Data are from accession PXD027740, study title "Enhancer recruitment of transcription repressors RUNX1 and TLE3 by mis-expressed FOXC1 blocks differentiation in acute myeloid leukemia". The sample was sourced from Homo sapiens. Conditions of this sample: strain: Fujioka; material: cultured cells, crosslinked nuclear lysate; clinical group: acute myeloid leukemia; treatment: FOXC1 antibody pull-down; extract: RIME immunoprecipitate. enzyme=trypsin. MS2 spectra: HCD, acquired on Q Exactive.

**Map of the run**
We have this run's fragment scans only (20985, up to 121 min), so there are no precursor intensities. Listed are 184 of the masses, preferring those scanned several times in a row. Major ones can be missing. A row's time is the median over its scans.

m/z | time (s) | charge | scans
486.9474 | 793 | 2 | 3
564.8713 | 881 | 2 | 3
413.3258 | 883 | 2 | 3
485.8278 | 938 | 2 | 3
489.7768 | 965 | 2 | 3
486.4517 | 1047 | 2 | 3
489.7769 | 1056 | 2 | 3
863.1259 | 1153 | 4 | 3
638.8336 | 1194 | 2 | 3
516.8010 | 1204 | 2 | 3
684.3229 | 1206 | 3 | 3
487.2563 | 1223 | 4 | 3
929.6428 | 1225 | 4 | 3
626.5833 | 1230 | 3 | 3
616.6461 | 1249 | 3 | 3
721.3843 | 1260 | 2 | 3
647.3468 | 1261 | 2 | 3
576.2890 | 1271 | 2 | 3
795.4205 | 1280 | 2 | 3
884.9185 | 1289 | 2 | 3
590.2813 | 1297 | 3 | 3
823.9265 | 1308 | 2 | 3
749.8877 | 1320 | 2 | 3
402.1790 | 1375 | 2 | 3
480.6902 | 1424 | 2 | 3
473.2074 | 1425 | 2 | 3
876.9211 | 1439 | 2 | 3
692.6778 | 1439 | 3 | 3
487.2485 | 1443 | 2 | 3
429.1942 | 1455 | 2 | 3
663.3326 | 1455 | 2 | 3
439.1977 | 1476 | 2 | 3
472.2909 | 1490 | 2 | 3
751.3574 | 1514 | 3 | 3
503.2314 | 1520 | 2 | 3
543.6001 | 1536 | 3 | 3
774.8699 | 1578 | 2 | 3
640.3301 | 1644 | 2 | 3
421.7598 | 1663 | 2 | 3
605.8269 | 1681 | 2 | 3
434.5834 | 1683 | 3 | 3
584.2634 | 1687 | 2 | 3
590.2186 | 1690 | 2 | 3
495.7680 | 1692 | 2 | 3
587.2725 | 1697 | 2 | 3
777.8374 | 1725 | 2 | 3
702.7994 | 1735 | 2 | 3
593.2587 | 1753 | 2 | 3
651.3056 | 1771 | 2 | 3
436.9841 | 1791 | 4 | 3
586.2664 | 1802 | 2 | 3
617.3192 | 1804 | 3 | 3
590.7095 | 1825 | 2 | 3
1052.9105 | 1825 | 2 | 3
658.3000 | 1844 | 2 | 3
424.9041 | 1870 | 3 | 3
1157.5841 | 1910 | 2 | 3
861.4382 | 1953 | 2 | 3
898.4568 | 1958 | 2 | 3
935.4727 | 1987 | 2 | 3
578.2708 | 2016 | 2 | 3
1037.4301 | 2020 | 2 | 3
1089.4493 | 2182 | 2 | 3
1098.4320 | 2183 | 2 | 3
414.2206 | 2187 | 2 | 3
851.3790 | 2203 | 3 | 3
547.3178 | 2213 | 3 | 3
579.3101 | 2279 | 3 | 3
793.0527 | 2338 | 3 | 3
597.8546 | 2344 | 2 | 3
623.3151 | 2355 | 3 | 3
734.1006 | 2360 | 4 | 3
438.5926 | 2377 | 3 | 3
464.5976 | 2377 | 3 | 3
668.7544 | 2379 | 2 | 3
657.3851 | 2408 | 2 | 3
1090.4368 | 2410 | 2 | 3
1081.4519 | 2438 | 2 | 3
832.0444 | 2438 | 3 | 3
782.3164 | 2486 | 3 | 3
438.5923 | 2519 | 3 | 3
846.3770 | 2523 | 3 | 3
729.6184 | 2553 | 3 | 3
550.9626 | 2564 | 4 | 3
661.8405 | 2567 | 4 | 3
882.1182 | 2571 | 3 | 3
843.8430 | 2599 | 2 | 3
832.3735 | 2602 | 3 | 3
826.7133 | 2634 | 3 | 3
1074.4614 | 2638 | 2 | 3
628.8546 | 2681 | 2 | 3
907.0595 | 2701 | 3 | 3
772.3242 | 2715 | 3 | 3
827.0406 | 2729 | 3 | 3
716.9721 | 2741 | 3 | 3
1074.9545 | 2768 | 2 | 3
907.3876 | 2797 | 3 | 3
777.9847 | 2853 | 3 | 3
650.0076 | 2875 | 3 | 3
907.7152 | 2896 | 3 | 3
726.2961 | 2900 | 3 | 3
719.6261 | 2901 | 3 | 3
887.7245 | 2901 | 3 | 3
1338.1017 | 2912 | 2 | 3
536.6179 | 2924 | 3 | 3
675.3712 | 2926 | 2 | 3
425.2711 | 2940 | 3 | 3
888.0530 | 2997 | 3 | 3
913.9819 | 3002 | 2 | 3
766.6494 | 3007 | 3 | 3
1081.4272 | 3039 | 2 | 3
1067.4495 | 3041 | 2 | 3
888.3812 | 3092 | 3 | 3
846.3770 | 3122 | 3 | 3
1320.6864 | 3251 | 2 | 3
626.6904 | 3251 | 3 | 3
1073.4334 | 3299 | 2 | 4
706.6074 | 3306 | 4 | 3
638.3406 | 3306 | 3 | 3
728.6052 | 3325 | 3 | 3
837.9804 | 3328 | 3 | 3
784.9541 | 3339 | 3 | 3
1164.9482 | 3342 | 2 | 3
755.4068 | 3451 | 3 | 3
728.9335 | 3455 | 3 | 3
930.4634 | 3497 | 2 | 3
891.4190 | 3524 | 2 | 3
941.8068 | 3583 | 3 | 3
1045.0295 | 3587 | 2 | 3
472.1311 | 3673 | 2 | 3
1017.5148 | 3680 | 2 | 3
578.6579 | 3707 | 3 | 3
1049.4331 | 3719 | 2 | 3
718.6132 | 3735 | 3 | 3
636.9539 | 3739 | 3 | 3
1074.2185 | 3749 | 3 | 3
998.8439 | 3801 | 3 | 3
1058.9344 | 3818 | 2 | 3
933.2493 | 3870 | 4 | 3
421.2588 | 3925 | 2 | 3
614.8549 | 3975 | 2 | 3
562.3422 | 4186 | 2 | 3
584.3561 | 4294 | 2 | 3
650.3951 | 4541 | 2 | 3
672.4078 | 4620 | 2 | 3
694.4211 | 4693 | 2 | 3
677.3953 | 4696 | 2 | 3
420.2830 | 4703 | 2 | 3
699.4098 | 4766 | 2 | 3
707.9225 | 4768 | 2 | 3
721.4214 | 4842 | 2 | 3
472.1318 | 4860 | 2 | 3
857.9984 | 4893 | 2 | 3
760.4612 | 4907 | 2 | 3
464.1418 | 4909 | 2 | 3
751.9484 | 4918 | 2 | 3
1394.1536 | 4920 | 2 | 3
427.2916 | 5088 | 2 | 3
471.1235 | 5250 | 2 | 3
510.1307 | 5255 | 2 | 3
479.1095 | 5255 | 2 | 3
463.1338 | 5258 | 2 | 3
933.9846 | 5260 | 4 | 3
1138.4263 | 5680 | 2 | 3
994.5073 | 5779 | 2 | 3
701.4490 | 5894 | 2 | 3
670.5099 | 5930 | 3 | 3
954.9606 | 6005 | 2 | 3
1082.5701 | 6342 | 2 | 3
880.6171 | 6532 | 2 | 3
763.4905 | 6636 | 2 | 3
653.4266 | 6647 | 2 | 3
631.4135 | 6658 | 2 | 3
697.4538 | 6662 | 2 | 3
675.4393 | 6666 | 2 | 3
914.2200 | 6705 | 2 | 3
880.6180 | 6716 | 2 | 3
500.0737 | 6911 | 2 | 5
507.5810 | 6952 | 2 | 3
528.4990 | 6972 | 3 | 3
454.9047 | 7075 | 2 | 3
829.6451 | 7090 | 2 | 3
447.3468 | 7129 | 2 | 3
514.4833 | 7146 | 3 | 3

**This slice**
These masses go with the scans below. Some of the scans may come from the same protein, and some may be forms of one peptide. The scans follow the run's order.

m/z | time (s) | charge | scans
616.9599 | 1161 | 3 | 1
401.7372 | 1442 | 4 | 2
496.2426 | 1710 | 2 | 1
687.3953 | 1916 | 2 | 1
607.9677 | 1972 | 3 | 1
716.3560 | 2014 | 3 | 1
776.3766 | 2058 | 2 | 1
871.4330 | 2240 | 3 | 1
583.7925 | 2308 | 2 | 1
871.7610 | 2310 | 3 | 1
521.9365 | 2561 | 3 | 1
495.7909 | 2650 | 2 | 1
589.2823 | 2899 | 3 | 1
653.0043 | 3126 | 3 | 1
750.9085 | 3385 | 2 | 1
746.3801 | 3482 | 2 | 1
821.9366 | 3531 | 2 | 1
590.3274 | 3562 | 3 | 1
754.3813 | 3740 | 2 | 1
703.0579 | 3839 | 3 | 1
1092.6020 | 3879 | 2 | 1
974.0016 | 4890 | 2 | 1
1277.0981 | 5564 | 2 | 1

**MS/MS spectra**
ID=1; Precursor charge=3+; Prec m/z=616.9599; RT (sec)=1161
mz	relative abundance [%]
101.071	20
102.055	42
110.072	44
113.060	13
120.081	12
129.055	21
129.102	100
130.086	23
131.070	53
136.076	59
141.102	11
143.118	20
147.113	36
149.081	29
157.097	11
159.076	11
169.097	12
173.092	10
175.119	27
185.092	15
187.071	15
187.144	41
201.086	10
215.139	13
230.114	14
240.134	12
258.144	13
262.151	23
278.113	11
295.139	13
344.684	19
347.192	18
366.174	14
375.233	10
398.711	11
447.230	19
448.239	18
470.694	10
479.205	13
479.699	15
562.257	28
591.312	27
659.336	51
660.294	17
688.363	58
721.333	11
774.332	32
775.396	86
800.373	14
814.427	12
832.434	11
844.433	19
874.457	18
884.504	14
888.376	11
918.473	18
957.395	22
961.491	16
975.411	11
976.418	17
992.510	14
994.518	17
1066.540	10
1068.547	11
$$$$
Peptide candidates: {"ERESSANNSVSPSESLR": "almost certain"}
From: Transducin-like enhancer protein 3 (TLE3, Q04726)
Fragment annotation: 175.119 = y(1) | 375.233 = y(3) | 591.312 = y(5) | 688.363 = y(6) | 344.684 = y(6)^2 | 775.396 = y(7) | 874.457 = y(8) | 961.491 = y(9) | 660.294 = b(6) | 774.332 = b(7) | 888.376 = b(8) | 975.411 = b(9) | 957.395 = b(9)-18 | 479.205 = b(9)-18^2 | 479.699 = b(9)-17^2 | 102.055 = a(1)

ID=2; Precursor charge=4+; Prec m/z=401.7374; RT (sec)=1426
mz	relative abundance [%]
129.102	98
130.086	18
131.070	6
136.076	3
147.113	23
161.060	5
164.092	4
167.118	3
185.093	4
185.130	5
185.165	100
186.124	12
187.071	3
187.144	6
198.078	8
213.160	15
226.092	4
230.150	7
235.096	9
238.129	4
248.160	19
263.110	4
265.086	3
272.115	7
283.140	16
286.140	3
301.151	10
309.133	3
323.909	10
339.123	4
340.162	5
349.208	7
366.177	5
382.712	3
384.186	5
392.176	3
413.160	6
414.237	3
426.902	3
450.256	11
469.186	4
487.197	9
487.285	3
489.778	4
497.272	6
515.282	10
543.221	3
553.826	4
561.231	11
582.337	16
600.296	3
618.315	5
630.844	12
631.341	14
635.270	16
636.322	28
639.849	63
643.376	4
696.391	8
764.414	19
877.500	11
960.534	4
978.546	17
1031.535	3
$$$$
Peptide candidates: {"VLLHWDLLRWPR": "about even", "VLIPIHEANRDAKK": "less likely"}
From: ATP-binding cassette sub-family A member 13 (ABCA13, Q86UQ4), if the peptide is right
Fragment annotation (top candidate): 639.849 = y(9)^2 | 426.902 = y(9)^3 | 696.391 = y(10)^2 | 213.160 = b(2) | 764.414 = b(6) | 382.712 = b(6)^2 | 877.500 = b(7) | 630.844 = y(9)-18^2 | 631.341 = y(9)-17^2 | 185.165 = a(2)

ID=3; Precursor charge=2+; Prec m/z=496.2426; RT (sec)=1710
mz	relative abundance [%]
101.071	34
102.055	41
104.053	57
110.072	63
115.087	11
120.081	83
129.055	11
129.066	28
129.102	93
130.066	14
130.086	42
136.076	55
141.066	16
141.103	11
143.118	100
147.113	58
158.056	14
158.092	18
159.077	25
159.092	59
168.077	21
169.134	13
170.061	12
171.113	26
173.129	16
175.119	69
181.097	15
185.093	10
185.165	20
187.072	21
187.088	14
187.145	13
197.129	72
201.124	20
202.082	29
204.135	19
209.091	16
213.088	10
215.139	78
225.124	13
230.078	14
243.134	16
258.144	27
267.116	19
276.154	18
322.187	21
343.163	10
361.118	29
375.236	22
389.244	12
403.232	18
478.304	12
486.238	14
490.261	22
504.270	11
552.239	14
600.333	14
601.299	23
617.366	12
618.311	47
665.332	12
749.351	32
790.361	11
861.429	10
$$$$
Peptide candidates: {"EIMNDLEK": "almost certain"}
From: DNA mismatch repair protein Msh2 (MSH2, P43246)
Fragment annotation: 147.113 = y(1) | 276.154 = y(2) | 389.244 = y(3) | 504.270 = y(4) | 618.311 = y(5) | 749.351 = y(6) | 243.134 = b(2) | 129.102 = y(1)-18 | 130.086 = y(1)-17 | 258.144 = y(2)-18 | 225.124 = b(2)-18 | 102.055 = a(1) | 215.139 = a(2) | 343.163 = int. NDL | 361.118 = int. MND | 104.053 = imm M

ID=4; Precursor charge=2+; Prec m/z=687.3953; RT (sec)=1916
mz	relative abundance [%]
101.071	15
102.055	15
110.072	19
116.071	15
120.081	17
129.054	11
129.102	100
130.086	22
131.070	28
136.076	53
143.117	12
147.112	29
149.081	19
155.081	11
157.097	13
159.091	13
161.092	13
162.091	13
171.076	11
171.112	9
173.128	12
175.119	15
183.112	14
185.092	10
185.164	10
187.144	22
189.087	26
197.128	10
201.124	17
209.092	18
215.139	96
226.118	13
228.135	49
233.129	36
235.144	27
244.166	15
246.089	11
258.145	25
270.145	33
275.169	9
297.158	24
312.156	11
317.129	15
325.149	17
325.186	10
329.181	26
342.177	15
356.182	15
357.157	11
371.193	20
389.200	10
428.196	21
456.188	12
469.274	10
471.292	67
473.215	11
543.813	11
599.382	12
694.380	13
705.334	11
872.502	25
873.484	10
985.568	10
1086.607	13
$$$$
Peptide candidates: {"STVTLSWKPVQK": "almost certain"}
From: Apoptosis inhibitor 5 (API5, Q9BZZ5)
Fragment annotation: 147.112 = y(1) | 275.169 = y(2) | 471.292 = y(4) | 599.382 = y(5) | 872.502 = y(7) | 985.568 = y(8) | 1086.607 = y(9) | 543.813 = y(9)^2 | 189.087 = b(2) | 389.200 = b(4) | 129.102 = y(1)-18 | 130.086 = y(1)-17 | 258.145 = y(2)-17 | 171.076 = b(2)-18 | 270.145 = b(3)-18 | 371.193 = b(4)-18 | 161.092 = a(2) | 325.186 = int. PVQ | 101.071 = imm Q | 159.091 = imm W

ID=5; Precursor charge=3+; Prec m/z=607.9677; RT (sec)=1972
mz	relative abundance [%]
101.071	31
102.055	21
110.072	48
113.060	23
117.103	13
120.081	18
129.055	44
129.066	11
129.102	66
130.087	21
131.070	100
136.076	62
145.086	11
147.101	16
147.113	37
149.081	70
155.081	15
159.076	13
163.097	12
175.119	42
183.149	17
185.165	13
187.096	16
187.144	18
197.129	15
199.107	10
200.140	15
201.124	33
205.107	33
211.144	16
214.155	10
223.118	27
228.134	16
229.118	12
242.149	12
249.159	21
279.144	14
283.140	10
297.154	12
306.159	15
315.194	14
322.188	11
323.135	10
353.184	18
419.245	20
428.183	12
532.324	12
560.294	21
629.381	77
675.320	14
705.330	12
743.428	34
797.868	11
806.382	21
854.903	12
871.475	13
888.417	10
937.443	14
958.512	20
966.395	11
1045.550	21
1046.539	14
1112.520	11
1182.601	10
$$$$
Peptide candidates: {"LPGQEDHSSQNPLIMR": "almost certain"}
From: Transcription factor 20 (TCF20, Q9UGU0)
Fragment annotation: 175.119 = y(1) | 306.159 = y(2) | 419.245 = y(3) | 532.324 = y(4) | 629.381 = y(5) | 315.194 = y(5)^2 | 743.428 = y(6) | 871.475 = y(7) | 958.512 = y(8) | 1045.550 = y(9) | 1182.601 = y(10) | 806.382 = y(14)^2 | 854.903 = y(15)^2 | 211.144 = b(2) | 705.330 = y(12)-17^2 | 797.868 = y(14)-17^2 | 183.149 = a(2) | 283.140 = int. PGQ | 101.071 = imm Q | 102.055 = imm E | 110.072 = imm H

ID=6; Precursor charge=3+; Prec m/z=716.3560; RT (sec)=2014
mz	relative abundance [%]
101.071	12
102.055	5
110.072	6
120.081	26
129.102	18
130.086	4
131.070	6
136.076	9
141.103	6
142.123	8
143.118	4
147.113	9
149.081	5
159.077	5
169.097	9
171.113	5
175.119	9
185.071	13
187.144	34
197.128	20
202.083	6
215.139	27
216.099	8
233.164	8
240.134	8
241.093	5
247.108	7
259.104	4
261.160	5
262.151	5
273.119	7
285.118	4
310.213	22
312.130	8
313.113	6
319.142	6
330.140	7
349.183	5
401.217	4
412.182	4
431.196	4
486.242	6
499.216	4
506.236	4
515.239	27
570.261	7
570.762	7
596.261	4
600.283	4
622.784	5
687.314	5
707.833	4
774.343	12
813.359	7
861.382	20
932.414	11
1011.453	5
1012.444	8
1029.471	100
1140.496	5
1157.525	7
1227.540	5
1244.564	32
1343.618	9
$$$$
Peptide candidates: {"LTIFGNSAVSQPASSSNHSSR": "almost certain"}
From: Isoform 4 of E3 ubiquitin-protein ligase NEDD4 (NEDD4, P46934-4) (or a close relative)
Fragment annotation: 175.119 = y(1) | 262.151 = y(2) | 349.183 = y(3) | 486.242 = y(4) | 600.283 = y(5) | 687.314 = y(6) | 774.343 = y(7) | 861.382 = y(8) | 431.196 = y(8)^2 | 932.414 = y(9) | 1029.471 = y(10) | 515.239 = y(10)^2 | 1157.525 = y(11) | 1244.564 = y(12) | 622.784 = y(12)^2 | 1343.618 = y(13) | 707.833 = y(14)^2 | 215.139 = b(2) | 1011.453 = y(10)-18 | 1012.444 = y(10)-17 | 506.236 = y(10)-18^2 | 1140.496 = y(11)-17 | 570.261 = y(11)-18^2 | 570.762 = y(11)-17^2 | 1227.540 = y(12)-17 | 197.128 = b(2)-18 | 310.213 = b(3)-18 | 187.144 = a(2) | 141.103 = int. PA-28 | 143.118 = int. AV-28 | 159.077 = int. SA | 169.097 = int. PA | 171.113 = int. AV | 202.083 = int. NS | 216.099 = int. SQ | 233.164 = int. IF-28 | 241.093 = int. GNS-18 | 259.104 = int. GNS | 261.160 = int. IF | 273.119 = int. NSA | 312.130 = int. HSS | 319.142 = int. FGN | 330.140 = int. GNSA | 101.071 = imm Q | 110.072 = imm H | 120.081 = imm F

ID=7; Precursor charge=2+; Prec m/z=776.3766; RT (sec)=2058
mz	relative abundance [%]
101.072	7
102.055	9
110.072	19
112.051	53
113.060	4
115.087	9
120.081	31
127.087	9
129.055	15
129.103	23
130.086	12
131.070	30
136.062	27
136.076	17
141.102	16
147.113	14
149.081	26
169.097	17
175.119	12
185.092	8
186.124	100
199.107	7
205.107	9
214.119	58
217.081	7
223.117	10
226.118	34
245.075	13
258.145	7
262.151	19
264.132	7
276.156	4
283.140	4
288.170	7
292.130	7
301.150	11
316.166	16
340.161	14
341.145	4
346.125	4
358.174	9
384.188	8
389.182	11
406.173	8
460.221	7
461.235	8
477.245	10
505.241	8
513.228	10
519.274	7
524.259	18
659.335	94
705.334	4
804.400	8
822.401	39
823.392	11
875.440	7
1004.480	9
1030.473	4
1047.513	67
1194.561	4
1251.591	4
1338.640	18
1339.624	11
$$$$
Peptide candidates: {"NVSGFPQYPTGQEK": "almost certain"}
From: Transcription factor 20 (TCF20, Q9UGU0)
Fragment annotation: 147.113 = y(1) | 276.156 = y(2) | 461.235 = y(4) | 659.335 = y(6) | 822.401 = y(7) | 1047.513 = y(9) | 524.259 = y(9)^2 | 1251.591 = y(11) | 1338.640 = y(12) | 214.119 = b(2) | 301.150 = b(3) | 358.174 = b(4) | 505.241 = b(5) | 129.103 = y(1)-18 | 130.086 = y(1)-17 | 258.145 = y(2)-18 | 1030.473 = y(9)-17 | 283.140 = b(3)-18 | 340.161 = b(4)-18 | 341.145 = b(4)-17 | 186.124 = a(2) | 477.245 = a(5) | 199.107 = int. PT | 226.118 = int. PQ | 264.132 = int. QY-28 | 292.130 = int. QY | 384.188 = int. PTGQ | 389.182 = int. PQY | 513.228 = int. PTGQE | 101.072 = imm Q | 102.055 = imm E | 120.081 = imm F | 136.076 = imm Y

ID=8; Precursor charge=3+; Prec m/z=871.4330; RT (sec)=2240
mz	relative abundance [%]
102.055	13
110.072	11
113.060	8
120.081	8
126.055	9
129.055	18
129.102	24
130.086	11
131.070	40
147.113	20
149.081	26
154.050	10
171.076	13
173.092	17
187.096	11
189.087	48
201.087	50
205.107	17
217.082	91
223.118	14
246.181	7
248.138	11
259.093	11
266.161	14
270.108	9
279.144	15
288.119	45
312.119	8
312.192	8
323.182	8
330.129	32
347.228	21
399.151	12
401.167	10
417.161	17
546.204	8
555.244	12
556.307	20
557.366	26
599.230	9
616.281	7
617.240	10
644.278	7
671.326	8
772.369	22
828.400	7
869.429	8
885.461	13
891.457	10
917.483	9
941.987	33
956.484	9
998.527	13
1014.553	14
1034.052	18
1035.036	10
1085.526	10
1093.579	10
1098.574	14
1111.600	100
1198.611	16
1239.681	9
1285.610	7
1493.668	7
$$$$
Peptide candidates: {"SEAEEAITSFNGHKPPGSSEPITVK": "almost certain"}
From: ELAV-like protein 1 (ELAVL1, Q15717)
Fragment annotation: 147.113 = y(1) | 246.181 = y(2) | 347.228 = y(3) | 557.366 = y(5) | 917.483 = y(9) | 1014.553 = y(10) | 1111.600 = y(11) | 556.307 = y(11)^2 | 1239.681 = y(12) | 891.457 = y(17)^2 | 941.987 = y(18)^2 | 998.527 = y(19)^2 | 1034.052 = y(20)^2 | 1098.574 = y(21)^2 | 1198.611 = y(23)^2 | 217.082 = b(2) | 288.119 = b(3) | 417.161 = b(4) | 546.204 = b(5) | 617.240 = b(6) | 129.102 = y(1)-18 | 130.086 = y(1)-17 | 1093.579 = y(11)-18 | 270.108 = b(3)-18 | 399.151 = b(4)-18 | 599.230 = b(6)-18 | 189.087 = a(2) | 173.092 = int. EA-28 | 201.087 = int. EA | 259.093 = int. EE | 266.161 = int. HK | 312.119 = int. EAE-18 | 312.192 = int. PIT | 323.182 = int. GHK | 330.129 = int. EAE | 401.167 = int. AEEA | 555.244 = int. PPGSSE | 102.055 = imm E | 110.072 = imm H | 120.081 = imm F

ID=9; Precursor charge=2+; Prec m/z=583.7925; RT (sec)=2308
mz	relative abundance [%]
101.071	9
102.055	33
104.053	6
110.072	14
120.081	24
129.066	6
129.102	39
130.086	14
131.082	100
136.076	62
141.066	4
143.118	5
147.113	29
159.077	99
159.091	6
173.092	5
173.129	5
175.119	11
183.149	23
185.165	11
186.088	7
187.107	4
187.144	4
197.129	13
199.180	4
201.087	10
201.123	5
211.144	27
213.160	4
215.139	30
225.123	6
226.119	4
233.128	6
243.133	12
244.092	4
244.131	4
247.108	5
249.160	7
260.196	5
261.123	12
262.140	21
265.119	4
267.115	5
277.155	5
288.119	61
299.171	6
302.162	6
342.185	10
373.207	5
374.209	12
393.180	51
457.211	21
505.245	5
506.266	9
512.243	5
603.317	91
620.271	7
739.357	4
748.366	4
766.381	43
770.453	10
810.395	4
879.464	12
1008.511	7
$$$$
Peptide candidates: {"SAEIYPIMDK": "almost certain"}
From: Caspase-1 (CASP1, P29466)
Fragment annotation: 147.113 = y(1) | 262.140 = y(2) | 393.180 = y(3) | 506.266 = y(4) | 603.317 = y(5) | 302.162 = y(5)^2 | 766.381 = y(6) | 879.464 = y(7) | 1008.511 = y(8) | 159.077 = b(2) | 288.119 = b(3) | 129.102 = y(1)-18 | 130.086 = y(1)-17 | 244.131 = y(2)-18 | 748.366 = y(6)-18 | 141.066 = b(2)-18 | 131.082 = a(2) | 173.092 = int. AE-28 | 183.149 = int. PI-28 | 201.087 = int. AE | 211.144 = int. PI | 215.139 = int. EI-28 | 225.123 = int. EI-18 | 233.128 = int. YP-28 | 243.133 = int. EI | 249.160 = int. IY-28 | 261.123 = int. YP | 277.155 = int. IY | 342.185 = int. PIM | 374.209 = int. IYP | 457.211 = int. PIMD | 505.245 = int. YPIM | 102.055 = imm E | 104.053 = imm M | 136.076 = imm Y

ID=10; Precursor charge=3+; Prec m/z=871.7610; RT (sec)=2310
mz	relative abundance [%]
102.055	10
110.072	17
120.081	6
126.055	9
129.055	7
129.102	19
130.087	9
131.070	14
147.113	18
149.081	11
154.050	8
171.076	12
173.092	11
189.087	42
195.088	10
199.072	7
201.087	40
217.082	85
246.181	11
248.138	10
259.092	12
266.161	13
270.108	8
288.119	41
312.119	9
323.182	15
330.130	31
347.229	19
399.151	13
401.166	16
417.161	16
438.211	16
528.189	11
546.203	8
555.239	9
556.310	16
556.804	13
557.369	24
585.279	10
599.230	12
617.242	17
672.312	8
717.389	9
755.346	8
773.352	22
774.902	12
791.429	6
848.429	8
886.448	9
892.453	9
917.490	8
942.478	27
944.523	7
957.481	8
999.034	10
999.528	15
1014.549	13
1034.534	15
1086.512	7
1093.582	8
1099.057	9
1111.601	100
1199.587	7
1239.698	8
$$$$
Compared with scan 8, this peptide measures about 0.98 Da heavier. Recurring here: that scan's y(2), y(3), y(5), y(9), y(10), y(11), y(11)^2 and y(12). Moved by the same mass, divided by the ion's charge: scan 8's y(18)^2 to 942.478, y(19)^2 to 999.034, y(20)^2 to 1034.534, y(21)^2 to 1099.057.
Peptide candidates: {"SEAEEAITSFN[Deamidated]GHKPPGSSEPITVK": "almost certain"}
From: ELAV-like protein 1 (ELAVL1, Q15717)
Fragment annotation: 147.113 = y(1) | 246.181 = y(2) | 347.229 = y(3) | 557.369 = y(5) | 917.490 = y(9) | 1014.549 = y(10) | 1111.601 = y(11) | 556.310 = y(11)^2 | 1239.698 = y(12) | 717.389 = y(14)^2 | 774.902 = y(15)^2 | 848.429 = y(16)^2 | 942.478 = y(18)^2 | 999.034 = y(19)^2 | 1034.534 = y(20)^2 | 1099.057 = y(21)^2 | 217.082 = b(2) | 288.119 = b(3) | 417.161 = b(4) | 546.203 = b(5) | 617.242 = b(6) | 129.102 = y(1)-18 | 130.087 = y(1)-17 | 1093.582 = y(11)-18 | 199.072 = b(2)-18 | 270.108 = b(3)-18 | 399.151 = b(4)-18 | 528.189 = b(5)-18 | 599.230 = b(6)-18 | 189.087 = a(2) | 173.092 = int. EA-28 | 195.088 = int. GH | 201.087 = int. EA | 259.092 = int. EE | 266.161 = int. HK | 312.119 = int. EAE-18 | 323.182 = int. GHK | 330.130 = int. EAE | 401.166 = int. AEEA | 438.211 = int. N[Deamidated]GHK | 555.239 = int. PPGSSE | 102.055 = imm E | 110.072 = imm H | 120.081 = imm F | 999.528 = y(19)^2 iso1

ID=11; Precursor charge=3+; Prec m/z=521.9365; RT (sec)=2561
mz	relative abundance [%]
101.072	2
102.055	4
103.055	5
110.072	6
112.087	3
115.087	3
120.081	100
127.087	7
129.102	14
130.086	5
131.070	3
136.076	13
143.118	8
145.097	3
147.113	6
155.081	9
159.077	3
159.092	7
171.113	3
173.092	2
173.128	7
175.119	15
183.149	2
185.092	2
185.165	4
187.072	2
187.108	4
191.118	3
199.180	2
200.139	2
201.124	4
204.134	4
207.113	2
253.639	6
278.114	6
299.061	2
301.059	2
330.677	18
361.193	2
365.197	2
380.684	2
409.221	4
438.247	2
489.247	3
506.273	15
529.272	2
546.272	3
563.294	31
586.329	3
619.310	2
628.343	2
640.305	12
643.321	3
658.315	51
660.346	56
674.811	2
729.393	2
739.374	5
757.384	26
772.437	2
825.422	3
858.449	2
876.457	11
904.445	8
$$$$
Peptide candidates: {"EGLRSDVFPGPSFR": "almost certain"}
From: SURP and G-patch domain-containing protein 2 (SUGP2, Q8IX01)
Fragment annotation: 175.119 = y(1) | 409.221 = y(3) | 506.273 = y(4) | 253.639 = y(4)^2 | 563.294 = y(5) | 660.346 = y(6) | 330.677 = y(6)^2 | 187.072 = b(2) | 658.315 = b(6) | 757.384 = b(7) | 904.445 = b(8) | 489.247 = y(4)-17 | 546.272 = y(5)-17 | 643.321 = y(6)-17 | 438.247 = b(4)-18 | 640.305 = b(6)-18 | 739.374 = b(7)-18 | 102.055 = a(1) | 159.077 = a(2) | 729.393 = a(7) | 876.457 = a(8) | 127.087 = int. PG-28 | 143.118 = int. GL-28 | 155.081 = int. PG | 171.113 = int. GL | 185.092 = int. PS | 112.087 = imm R-17 | 120.081 = imm F

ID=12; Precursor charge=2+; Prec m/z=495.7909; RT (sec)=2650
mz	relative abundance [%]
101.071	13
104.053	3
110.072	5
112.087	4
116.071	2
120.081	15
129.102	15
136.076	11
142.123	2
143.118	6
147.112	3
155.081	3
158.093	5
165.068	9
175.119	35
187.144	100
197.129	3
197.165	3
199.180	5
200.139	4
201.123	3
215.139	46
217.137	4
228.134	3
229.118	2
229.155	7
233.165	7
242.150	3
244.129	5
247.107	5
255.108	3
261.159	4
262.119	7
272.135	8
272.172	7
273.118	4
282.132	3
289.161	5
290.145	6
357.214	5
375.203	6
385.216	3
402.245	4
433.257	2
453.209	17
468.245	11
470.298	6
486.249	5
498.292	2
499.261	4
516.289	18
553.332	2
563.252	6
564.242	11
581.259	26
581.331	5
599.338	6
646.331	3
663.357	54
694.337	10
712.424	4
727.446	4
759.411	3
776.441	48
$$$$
Peptide candidates: {"TLLMLNGTK": "about even"}
From: SMC5-SMC6 complex localization factor protein 1 (SLF1, Q9BQI6), if the peptide is right
Fragment annotation: 147.112 = y(1) | 663.357 = y(6) | 776.441 = y(7) | 215.139 = b(2) | 129.102 = y(1)-18 | 646.331 = y(6)-17 | 759.411 = y(7)-17 | 197.129 = b(2)-18 | 187.144 = a(2) | 200.139 = int. LN-28 | 228.134 = int. LN | 255.108 = int. NGT-18 | 273.118 = int. NGT | 104.053 = imm M

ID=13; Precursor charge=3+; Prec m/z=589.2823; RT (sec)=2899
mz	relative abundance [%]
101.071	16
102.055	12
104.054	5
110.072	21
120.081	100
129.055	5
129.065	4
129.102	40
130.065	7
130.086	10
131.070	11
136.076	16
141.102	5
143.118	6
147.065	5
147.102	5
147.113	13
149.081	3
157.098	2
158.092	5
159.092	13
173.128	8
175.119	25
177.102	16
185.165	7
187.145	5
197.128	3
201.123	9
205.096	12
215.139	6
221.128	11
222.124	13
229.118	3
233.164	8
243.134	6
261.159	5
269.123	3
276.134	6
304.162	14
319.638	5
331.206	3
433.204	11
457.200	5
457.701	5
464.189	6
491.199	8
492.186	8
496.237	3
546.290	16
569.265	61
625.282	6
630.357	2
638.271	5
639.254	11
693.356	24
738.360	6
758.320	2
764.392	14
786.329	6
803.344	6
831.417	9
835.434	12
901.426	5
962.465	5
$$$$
Peptide candidates: {"QQDHFFQAAFLEER": "almost certain"}
From: Pleckstrin (PLEK, P08567)
Fragment annotation: 175.119 = y(1) | 304.162 = y(2) | 433.204 = y(3) | 546.290 = y(4) | 693.356 = y(5) | 764.392 = y(6) | 835.434 = y(7) | 803.344 = b(6) | 158.092 = y(1)-17 | 491.199 = b(4)-18 | 492.186 = b(4)-17 | 638.271 = b(5)-18 | 639.254 = b(5)-17 | 319.638 = b(5)-18^2 | 457.200 = b(7)-18^2 | 101.071 = a(1) | 215.139 = int. LE-28 | 233.164 = int. FL-28 | 243.134 = int. LE | 261.159 = int. FL | 276.134 = int. FQ | 102.055 = imm E | 110.072 = imm H | 120.081 = imm F | 457.701 = b(7)-18^2 iso1

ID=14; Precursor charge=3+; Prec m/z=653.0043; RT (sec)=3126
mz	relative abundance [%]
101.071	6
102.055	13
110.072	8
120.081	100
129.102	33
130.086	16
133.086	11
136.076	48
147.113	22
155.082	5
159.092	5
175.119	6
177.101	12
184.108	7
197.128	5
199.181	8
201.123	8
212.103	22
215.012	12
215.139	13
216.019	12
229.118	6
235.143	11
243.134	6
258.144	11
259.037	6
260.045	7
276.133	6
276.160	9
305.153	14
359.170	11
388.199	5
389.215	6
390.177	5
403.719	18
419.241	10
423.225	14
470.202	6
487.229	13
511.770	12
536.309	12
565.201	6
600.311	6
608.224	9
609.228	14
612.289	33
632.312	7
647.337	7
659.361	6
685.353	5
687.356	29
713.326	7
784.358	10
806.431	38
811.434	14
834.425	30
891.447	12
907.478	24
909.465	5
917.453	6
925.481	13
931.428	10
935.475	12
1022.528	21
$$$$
Peptide candidates: {"TKNILM[Oxidation]FTGETEATKEK": "highly likely"}
From: RNA polymerase-associated protein CTR9 homolog (CTR9, Q6PD62)
Fragment annotation: 147.113 = y(1) | 276.160 = y(2) | 806.431 = y(7) | 403.719 = y(7)^2 | 935.475 = y(8) | 1022.528 = b(9) | 511.770 = b(9)^2 | 129.102 = y(1)-18 | 130.086 = y(1)-17 | 258.144 = y(2)-18 | 687.356 = y(6)-18 | 917.453 = y(8)-18 | 612.289 = y(11)-17^2 | 647.337 = prec-17^3 | 102.055 = imm E | 120.081 = imm F

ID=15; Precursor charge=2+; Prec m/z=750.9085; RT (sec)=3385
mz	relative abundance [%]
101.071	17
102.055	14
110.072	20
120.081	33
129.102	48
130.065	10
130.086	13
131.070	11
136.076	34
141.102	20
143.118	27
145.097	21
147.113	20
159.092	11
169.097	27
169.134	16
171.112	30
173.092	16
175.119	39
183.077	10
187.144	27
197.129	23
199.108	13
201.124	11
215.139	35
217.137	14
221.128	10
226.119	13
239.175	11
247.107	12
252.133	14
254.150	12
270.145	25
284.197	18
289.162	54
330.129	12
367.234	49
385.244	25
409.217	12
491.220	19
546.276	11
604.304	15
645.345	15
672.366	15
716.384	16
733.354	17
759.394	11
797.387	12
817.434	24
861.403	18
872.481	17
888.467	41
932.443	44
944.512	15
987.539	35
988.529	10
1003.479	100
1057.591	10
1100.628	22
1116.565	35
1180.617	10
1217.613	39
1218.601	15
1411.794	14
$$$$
Peptide candidates: {"GLITIAAQELSDNR": "almost certain"}
From: Copine-2 (CPNE2, Q96FN4)
Fragment annotation: 175.119 = y(1) | 289.162 = y(2) | 491.220 = y(4) | 604.304 = y(5) | 861.403 = y(7) | 932.443 = y(8) | 1003.479 = y(9) | 1116.565 = y(10) | 1217.613 = y(11) | 171.112 = b(2) | 284.197 = b(3) | 385.244 = b(4) | 367.234 = b(4)-18 | 143.118 = a(2) | 101.071 = imm Q | 102.055 = imm E

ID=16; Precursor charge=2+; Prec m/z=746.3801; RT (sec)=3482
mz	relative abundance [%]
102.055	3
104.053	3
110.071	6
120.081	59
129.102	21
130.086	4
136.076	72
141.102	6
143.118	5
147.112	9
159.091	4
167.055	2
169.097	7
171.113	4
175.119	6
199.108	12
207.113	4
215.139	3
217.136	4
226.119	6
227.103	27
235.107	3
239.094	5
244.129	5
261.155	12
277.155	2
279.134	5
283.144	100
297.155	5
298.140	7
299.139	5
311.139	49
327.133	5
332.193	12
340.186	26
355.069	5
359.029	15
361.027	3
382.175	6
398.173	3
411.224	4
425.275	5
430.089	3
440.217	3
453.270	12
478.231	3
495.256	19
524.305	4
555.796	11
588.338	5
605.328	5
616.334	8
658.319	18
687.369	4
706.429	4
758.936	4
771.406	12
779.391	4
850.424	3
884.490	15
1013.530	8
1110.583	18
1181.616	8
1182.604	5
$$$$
Peptide candidates: unassigned

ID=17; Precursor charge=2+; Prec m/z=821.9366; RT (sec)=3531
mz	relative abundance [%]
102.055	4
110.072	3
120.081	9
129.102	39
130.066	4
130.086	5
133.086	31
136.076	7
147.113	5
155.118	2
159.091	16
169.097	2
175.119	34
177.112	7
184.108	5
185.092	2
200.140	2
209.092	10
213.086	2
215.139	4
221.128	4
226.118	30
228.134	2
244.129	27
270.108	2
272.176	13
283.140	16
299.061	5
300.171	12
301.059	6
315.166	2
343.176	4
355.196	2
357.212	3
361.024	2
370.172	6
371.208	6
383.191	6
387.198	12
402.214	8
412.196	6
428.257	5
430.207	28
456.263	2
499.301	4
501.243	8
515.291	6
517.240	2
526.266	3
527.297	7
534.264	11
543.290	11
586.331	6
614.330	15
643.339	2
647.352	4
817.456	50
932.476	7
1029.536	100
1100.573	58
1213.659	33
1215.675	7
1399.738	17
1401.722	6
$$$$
Peptide candidates: {"DKWLAPDGLIFPDR": "almost certain"}
From: Protein arginine N-methyltransferase 1 (PRMT1, Q99873)
Fragment annotation: 175.119 = y(1) | 387.198 = y(3) | 534.264 = y(4) | 647.352 = y(5) | 817.456 = y(7) | 932.476 = y(8) | 1029.536 = y(9) | 1100.573 = y(10) | 1213.659 = y(11) | 1399.738 = y(12) | 244.129 = b(2) | 430.207 = b(3) | 543.290 = b(4) | 614.330 = b(5) | 370.172 = y(3)-17 | 517.240 = y(4)-17 | 226.118 = b(2)-18 | 412.196 = b(3)-18 | 526.266 = b(4)-17 | 402.214 = a(3) | 586.331 = a(5) | 169.097 = int. AP | 185.092 = int. PD-28 | 213.086 = int. PD | 270.108 = int. PDG | 272.176 = int. WL-28 | 300.171 = int. WL | 371.208 = int. WLA | 383.191 = int. PDGL | 499.301 = int. KWLA | 120.081 = imm F | 159.091 = imm W

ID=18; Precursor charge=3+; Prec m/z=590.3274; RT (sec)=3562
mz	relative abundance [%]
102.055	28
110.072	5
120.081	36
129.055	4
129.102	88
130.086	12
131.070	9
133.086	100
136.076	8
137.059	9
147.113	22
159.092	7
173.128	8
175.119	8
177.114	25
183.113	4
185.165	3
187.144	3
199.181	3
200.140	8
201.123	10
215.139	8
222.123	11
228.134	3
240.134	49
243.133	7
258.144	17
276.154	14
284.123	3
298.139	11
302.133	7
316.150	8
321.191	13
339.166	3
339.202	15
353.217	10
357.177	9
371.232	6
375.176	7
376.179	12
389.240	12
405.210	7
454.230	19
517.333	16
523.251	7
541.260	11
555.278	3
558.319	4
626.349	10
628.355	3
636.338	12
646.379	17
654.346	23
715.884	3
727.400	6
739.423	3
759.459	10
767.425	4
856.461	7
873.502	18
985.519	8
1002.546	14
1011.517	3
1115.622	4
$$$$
Peptide candidates: {"[Gln->pyro-Glu]-QKVDSLLENLEKIEK": "almost certain"}
From: Heterogeneous nuclear ribonucleoproteins C1/C2 (HNRNPC, P07910) (or a close relative)
Fragment annotation: 147.113 = y(1) | 276.154 = y(2) | 389.240 = y(3) | 517.333 = y(4) | 646.379 = y(5) | 759.459 = y(6) | 873.502 = y(7) | 1002.546 = y(8) | 1115.622 = y(9) | 558.319 = y(9)^2 | 715.884 = y(12)^2 | 240.134 = b(2) | 339.202 = b(3) | 454.230 = b(4) | 541.260 = b(5) | 654.346 = b(6) | 767.425 = b(7) | 129.102 = y(1)-18 | 130.086 = y(1)-17 | 258.144 = y(2)-18 | 371.232 = y(3)-18 | 985.519 = y(8)-17 | 222.123 = b(2)-18 | 321.191 = b(3)-18 | 523.251 = b(5)-18 | 636.338 = b(6)-18 | 626.349 = a(6) | 173.128 = int. SL-28 | 183.113 = int. SL-18 | 200.140 = int. NL-28 | 201.123 = int. SL | 215.139 = int. LE-28 | 228.134 = int. NL | 243.133 = int. LE | 284.123 = int. VDS-18 | 298.139 = int. DSL-18 | 302.133 = int. VDS | 316.150 = int. DSL | 339.166 = int. LEN-18 | 357.177 = int. LEN | 102.055 = imm E

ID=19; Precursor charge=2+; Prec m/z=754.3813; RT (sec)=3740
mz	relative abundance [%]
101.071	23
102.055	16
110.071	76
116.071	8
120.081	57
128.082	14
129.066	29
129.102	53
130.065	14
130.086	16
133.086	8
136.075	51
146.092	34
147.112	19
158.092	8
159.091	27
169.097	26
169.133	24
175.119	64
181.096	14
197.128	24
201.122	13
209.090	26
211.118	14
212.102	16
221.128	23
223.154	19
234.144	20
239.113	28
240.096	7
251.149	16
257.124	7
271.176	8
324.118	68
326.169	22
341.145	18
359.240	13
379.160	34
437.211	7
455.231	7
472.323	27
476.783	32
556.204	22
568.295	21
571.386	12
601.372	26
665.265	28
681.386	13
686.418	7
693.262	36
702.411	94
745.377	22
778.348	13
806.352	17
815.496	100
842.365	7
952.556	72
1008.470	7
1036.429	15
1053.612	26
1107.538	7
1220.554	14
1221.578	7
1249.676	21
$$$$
Peptide candidates: {"[Gln->pyro-Glu]-QPDMTHLTELALR": "almost certain"}
From: VPS35 endosomal protein-sorting factor-like (VPS35L, Q7Z3J2)
Fragment annotation: 175.119 = y(1) | 359.240 = y(3) | 472.323 = y(4) | 601.372 = y(5) | 702.411 = y(6) | 815.496 = y(7) | 952.556 = y(8) | 476.783 = y(8)^2 | 1053.612 = y(9) | 209.090 = b(2) | 324.118 = b(3) | 556.204 = b(5) | 693.262 = b(6) | 806.352 = b(7) | 1036.429 = b(9) | 1220.554 = b(11) | 158.092 = y(1)-17 | 271.176 = y(2)-17 | 181.096 = a(2) | 665.265 = a(6) | 778.348 = a(7) | 745.377 = prec-18^2 | 211.118 = int. TH-28 | 223.154 = int. HL-28 | 239.113 = int. TH | 251.149 = int. HL | 101.071 = imm Q | 102.055 = imm E | 110.071 = imm H

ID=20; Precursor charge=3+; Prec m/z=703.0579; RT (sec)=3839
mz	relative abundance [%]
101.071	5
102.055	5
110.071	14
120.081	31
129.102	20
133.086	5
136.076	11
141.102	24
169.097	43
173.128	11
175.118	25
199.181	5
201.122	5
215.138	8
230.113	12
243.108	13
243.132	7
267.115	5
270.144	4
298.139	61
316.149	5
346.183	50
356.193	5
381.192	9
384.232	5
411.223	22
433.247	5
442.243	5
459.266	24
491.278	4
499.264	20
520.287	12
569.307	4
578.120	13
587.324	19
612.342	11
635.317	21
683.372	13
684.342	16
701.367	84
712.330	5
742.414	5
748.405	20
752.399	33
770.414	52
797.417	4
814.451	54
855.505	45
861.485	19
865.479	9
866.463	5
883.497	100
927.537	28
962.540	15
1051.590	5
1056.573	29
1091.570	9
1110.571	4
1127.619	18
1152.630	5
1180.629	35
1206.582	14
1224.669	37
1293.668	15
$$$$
Peptide candidates: {"VRQDLASLPAELINQIGNR": "almost certain"}
From: Nucleus accumbens-associated protein 1 (NACC1, Q96RE7)
Fragment annotation: 175.118 = y(1) | 346.183 = y(3) | 459.266 = y(4) | 587.324 = y(5) | 701.367 = y(6) | 814.451 = y(7) | 927.537 = y(8) | 1056.573 = y(9) | 1127.619 = y(10) | 1224.669 = y(11) | 748.405 = y(14)^2 | 384.232 = b(3) | 499.264 = b(4) | 612.342 = b(5) | 683.372 = b(6) | 770.414 = b(7) | 883.497 = b(8) | 1051.590 = b(10) | 1180.629 = b(11) | 442.243 = y(4)-17 | 684.342 = y(6)-17 | 797.417 = y(7)-17 | 520.287 = y(9)-17^2 | 1110.571 = y(10)-17 | 120.081 = b(2)-17^2 | 752.399 = b(7)-18 | 865.479 = b(8)-18 | 866.463 = b(8)-17 | 433.247 = b(8)-18^2 | 962.540 = b(9)-18 | 742.414 = a(7) | 855.505 = a(8) | 1152.630 = a(11) | 141.102 = int. PA-28 | 169.097 = int. PA | 173.128 = int. SL-28 | 201.122 = int. SL | 215.138 = int. EL-28 | 243.108 = int. NQ | 243.132 = int. EL | 298.139 = int. PAE | 356.193 = int. INQ | 411.223 = int. LPAE | 101.071 = imm Q | 102.055 = imm E

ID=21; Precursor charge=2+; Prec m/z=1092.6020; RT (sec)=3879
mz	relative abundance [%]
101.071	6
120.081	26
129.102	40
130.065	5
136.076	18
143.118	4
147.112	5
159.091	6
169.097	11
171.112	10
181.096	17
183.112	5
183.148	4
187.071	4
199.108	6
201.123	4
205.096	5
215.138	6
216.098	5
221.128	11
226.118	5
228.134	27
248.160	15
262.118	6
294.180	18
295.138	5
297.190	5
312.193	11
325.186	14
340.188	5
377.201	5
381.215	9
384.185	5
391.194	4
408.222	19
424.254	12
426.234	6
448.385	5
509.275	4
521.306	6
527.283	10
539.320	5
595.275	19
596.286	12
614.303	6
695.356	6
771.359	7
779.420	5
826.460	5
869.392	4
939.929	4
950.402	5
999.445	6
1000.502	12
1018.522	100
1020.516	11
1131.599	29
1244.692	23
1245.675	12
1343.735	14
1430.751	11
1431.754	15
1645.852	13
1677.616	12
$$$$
Peptide candidates: {"LNPTLSQSVILPGGLVSMETK": "almost certain"}
From: Transcription factor 20 (TCF20, Q9UGU0)
Fragment annotation: 147.112 = y(1) | 248.160 = y(2) | 377.201 = y(3) | 595.275 = y(5) | 1018.522 = y(10) | 1131.599 = y(11) | 1244.692 = y(12) | 228.134 = b(2) | 325.186 = b(3) | 426.234 = b(4) | 539.320 = b(5) | 129.102 = y(1)-18 | 1000.502 = y(10)-18 | 408.222 = b(4)-18 | 521.306 = b(5)-18 | 297.190 = a(3) | 143.118 = int. GL-28 | 171.112 = int. GL | 181.096 = int. PT-18 | 183.112 = int. LS-18 | 199.108 = int. PT | 201.123 = int. LS | 215.138 = int. TL | 216.098 = int. SQ | 294.180 = int. PTL-18 | 312.193 = int. PTL | 424.254 = int. PGGLV | 527.283 = int. PTLSQ | 101.071 = imm Q

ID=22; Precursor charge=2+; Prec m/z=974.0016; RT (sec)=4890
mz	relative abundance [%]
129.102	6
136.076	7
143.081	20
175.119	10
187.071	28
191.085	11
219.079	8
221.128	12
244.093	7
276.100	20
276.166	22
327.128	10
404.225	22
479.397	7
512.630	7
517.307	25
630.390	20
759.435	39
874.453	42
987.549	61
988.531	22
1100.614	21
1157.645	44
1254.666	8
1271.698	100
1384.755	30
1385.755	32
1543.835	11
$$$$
Peptide candidates: {"SMGEGTINGLLDELLQTR": "almost certain"}
From: Caspase-1 (CASP1, P29466) (or a close relative)
Fragment annotation: 175.119 = y(1) | 276.166 = y(2) | 404.225 = y(3) | 517.307 = y(4) | 630.390 = y(5) | 759.435 = y(6) | 874.453 = y(7) | 987.549 = y(8) | 1100.614 = y(9) | 1157.645 = y(10) | 1271.698 = y(11) | 1384.755 = y(12) | 219.079 = b(2) | 276.100 = b(3) | 1254.666 = y(11)-17 | 191.085 = a(2) | 187.071 = int. GE | 244.093 = int. GEG | 1385.755 = y(12) iso1

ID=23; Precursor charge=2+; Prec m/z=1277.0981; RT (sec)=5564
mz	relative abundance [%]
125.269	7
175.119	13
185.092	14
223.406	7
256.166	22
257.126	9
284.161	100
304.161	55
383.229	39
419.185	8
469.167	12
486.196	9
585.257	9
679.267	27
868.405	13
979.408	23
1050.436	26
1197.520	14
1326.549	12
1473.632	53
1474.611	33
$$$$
Peptide candidates: {"[Acetyl]-AAVVQQNDLVFEFASNVMEDER": "almost certain"}
From: ETS-related transcription factor Elf-1 (ELF1, P32519)
Fragment annotation: 175.119 = y(1) | 304.161 = y(2) | 419.185 = y(3) | 679.267 = y(5) | 979.408 = y(8) | 1050.436 = y(9) | 1197.520 = y(10) | 1326.549 = y(11) | 1473.632 = y(12) | 185.092 = b(2) | 284.161 = b(3) | 383.229 = b(4) | 868.405 = b(8) | 256.166 = a(3) | 257.126 = int. QQ | 486.196 = int. QQND

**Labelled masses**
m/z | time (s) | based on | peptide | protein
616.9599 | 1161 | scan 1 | ERESSANNSVSPSESLR | TLE3
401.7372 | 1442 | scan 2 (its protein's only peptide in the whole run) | VLLHWDLLRWPR (only a guess) | ABCA13, if the peptide is right (rests on one peptide)
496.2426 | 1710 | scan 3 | EIMNDLEK | MSH2
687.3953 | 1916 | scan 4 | STVTLSWKPVQK | API5
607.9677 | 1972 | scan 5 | LPGQEDHSSQNPLIMR | TCF20
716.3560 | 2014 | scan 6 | LTIFGNSAVSQPASSSNHSSR | NEDD4 (or a close relative)
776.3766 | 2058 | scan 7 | NVSGFPQYPTGQEK | TCF20
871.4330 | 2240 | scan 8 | SEAEEAITSFNGHKPPGSSEPITVK | ELAVL1
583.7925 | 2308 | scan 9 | SAEIYPIMDK | CASP1
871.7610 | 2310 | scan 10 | SEAEEAITSFN[Deamidated]GHKPPGSSEPITVK | ELAVL1
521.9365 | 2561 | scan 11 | EGLRSDVFPGPSFR | SUGP2
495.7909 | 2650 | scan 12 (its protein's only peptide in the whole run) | TLLMLNGTK (only a guess) | SLF1, if the peptide is right (rests on one peptide)
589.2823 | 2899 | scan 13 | QQDHFFQAAFLEER | PLEK
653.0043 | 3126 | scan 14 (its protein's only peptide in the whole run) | TKNILM[Oxidation]FTGETEATKEK | CTR9 (rests on one peptide)
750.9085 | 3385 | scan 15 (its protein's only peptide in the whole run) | GLITIAAQELSDNR | CPNE2 (rests on one peptide)
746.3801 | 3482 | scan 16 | unassigned | -
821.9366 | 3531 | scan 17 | DKWLAPDGLIFPDR | PRMT1
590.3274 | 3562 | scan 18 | [Gln->pyro-Glu]-QKVDSLLENLEKIEK | HNRNPC (or a close relative)
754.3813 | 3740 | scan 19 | [Gln->pyro-Glu]-QPDMTHLTELALR | VPS35L
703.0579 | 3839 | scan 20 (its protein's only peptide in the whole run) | VRQDLASLPAELINQIGNR | NACC1 (rests on one peptide)
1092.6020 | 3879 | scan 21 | LNPTLSQSVILPGGLVSMETK | TCF20
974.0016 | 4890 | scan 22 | SMGEGTINGLLDELLQTR | CASP1 (or a close relative)
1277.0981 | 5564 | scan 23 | [Acetyl]-AAVVQQNDLVFEFASNVMEDER | ELF1

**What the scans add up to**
- Scans 5, 7 and 21: 3 peptides of Transcription factor 20 (TCF20, Q9UGU0). These scans cover residues 720-733, 900-920 and 1239-1254 of its 1960 residues.
- Scans 9 and 22: 2 peptides of Caspase-1 (CASP1, P29466). These scans cover residues 16-33 and 149-158 of its 404 residues. 1 of the peptides could also come from a close relative.